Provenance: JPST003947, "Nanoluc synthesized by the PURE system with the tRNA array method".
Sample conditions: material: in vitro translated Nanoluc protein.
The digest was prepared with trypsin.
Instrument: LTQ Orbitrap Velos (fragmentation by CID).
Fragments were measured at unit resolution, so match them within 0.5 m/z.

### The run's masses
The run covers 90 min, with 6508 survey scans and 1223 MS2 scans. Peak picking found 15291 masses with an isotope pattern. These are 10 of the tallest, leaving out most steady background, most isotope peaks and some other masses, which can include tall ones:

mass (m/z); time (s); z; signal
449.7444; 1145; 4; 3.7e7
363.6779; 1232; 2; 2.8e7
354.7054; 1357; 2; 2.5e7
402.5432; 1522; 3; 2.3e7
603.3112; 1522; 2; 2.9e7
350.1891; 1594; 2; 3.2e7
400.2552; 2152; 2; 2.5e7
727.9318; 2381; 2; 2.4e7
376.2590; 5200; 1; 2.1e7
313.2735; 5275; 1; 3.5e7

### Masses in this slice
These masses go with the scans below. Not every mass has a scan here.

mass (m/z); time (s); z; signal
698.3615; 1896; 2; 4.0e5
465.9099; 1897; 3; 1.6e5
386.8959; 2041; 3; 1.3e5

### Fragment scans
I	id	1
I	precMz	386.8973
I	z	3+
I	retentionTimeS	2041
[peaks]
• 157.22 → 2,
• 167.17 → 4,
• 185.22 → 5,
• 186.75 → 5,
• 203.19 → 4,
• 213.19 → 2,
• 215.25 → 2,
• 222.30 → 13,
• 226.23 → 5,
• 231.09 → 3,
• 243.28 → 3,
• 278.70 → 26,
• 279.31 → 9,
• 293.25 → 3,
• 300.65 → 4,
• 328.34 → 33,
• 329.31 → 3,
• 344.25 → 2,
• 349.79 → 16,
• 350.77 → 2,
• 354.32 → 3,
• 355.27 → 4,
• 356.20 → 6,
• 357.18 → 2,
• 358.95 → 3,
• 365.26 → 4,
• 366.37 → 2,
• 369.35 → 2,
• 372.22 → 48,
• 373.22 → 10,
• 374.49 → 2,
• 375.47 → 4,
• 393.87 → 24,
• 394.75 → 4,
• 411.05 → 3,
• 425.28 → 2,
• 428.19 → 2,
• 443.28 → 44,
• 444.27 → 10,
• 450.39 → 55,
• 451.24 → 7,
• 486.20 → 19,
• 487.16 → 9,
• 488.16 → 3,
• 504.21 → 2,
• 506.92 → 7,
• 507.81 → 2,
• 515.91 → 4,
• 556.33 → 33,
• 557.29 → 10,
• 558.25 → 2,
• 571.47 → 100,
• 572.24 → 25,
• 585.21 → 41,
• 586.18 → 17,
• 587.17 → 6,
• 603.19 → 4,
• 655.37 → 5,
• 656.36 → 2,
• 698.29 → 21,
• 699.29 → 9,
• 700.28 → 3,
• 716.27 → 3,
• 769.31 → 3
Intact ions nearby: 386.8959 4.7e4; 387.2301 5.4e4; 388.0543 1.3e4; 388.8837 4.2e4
Peak annotations:
y3 +PKK 372.22
y4 +A 443.28
y4++ 222.30
y5 +L 556.33
y5++ 278.70
y6 +V 655.37
y6++ 328.34
y7++ +M 393.87
y8++ +I 450.39
y9++ +M 515.91
b5 603.19
b6 +L 716.27
b3-NH3 356.20
b4-H2O 486.20
b6-H2O 698.29
b6-H2O++ 349.79
b3-NH3 M+1 357.18
y4 M+1 444.27
b4-H2O M+1 487.16
y5 M+1 557.29
y6 M+1 656.36
b6-H2O M+1 699.29
Proposed sequence: QMIMVLAPKK
Estimated probability: 99%

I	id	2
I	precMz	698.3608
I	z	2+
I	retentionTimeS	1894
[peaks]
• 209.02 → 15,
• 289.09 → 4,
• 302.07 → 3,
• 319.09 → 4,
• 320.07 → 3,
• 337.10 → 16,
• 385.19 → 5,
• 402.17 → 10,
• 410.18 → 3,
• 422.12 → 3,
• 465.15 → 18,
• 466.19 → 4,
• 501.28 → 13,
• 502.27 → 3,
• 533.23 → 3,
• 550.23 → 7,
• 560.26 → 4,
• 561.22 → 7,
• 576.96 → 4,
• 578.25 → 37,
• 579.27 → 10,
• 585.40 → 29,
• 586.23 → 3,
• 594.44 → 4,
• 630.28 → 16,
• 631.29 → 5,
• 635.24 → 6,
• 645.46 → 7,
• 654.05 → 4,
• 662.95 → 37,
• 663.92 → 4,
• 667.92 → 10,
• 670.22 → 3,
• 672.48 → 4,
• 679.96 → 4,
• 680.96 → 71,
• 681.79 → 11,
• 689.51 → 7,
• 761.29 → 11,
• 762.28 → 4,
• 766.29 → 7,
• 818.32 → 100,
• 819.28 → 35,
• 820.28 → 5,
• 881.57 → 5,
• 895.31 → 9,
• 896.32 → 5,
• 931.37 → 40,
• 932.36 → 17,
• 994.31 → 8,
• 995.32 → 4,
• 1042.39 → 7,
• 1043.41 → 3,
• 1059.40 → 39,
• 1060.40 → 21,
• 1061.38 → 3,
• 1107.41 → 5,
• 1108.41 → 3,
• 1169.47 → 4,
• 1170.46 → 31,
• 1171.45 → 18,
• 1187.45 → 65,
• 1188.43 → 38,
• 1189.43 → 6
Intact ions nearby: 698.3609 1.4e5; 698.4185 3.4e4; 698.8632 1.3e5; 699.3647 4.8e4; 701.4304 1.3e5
Peak annotations:
y2 +NR 289.09
y3 +L 402.17
y4 +V 501.28
y5 +E 630.28
y6 +M 761.29
y7 +G 818.32
y8 +I 931.37
y9 +Q 1059.40
y10 +Q 1187.45
y10++ 594.44
y11++ +H 662.95
b2 +AH 209.02
b3 +Q 337.10
b4 +Q 465.15
b5 +I 578.25
b6 +G 635.24
b7 +M 766.29
b8 +E 895.31
b9 +V 994.31
b10 +L 1107.41
y3-NH3 385.19
y9-NH3 1042.39
y10-H2O 1169.47
y10-H2O++ 585.40
b3-H2O 319.09
b5-H2O 560.26
b5-NH3 561.22
a5 550.23
y4 M+1 502.27
b5 M+1 579.27
y5 M+1 631.29
y6 M+1 762.28
y7 M+1 819.28
b8 M+1 896.32
y8 M+1 932.36
b9 M+1 995.32
y9-NH3 M+1 1043.41
y9 M+1 1060.40
b10 M+1 1108.41
y10 M+1 1188.43
Proposed sequence: AHQQIGMEVLNR
Estimated probability: 99%

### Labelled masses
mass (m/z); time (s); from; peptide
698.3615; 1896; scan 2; AHQQIGMEVLNR
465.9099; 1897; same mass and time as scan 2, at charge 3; AHQQIGMEVLNR
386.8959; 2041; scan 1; QMIMVLAPKK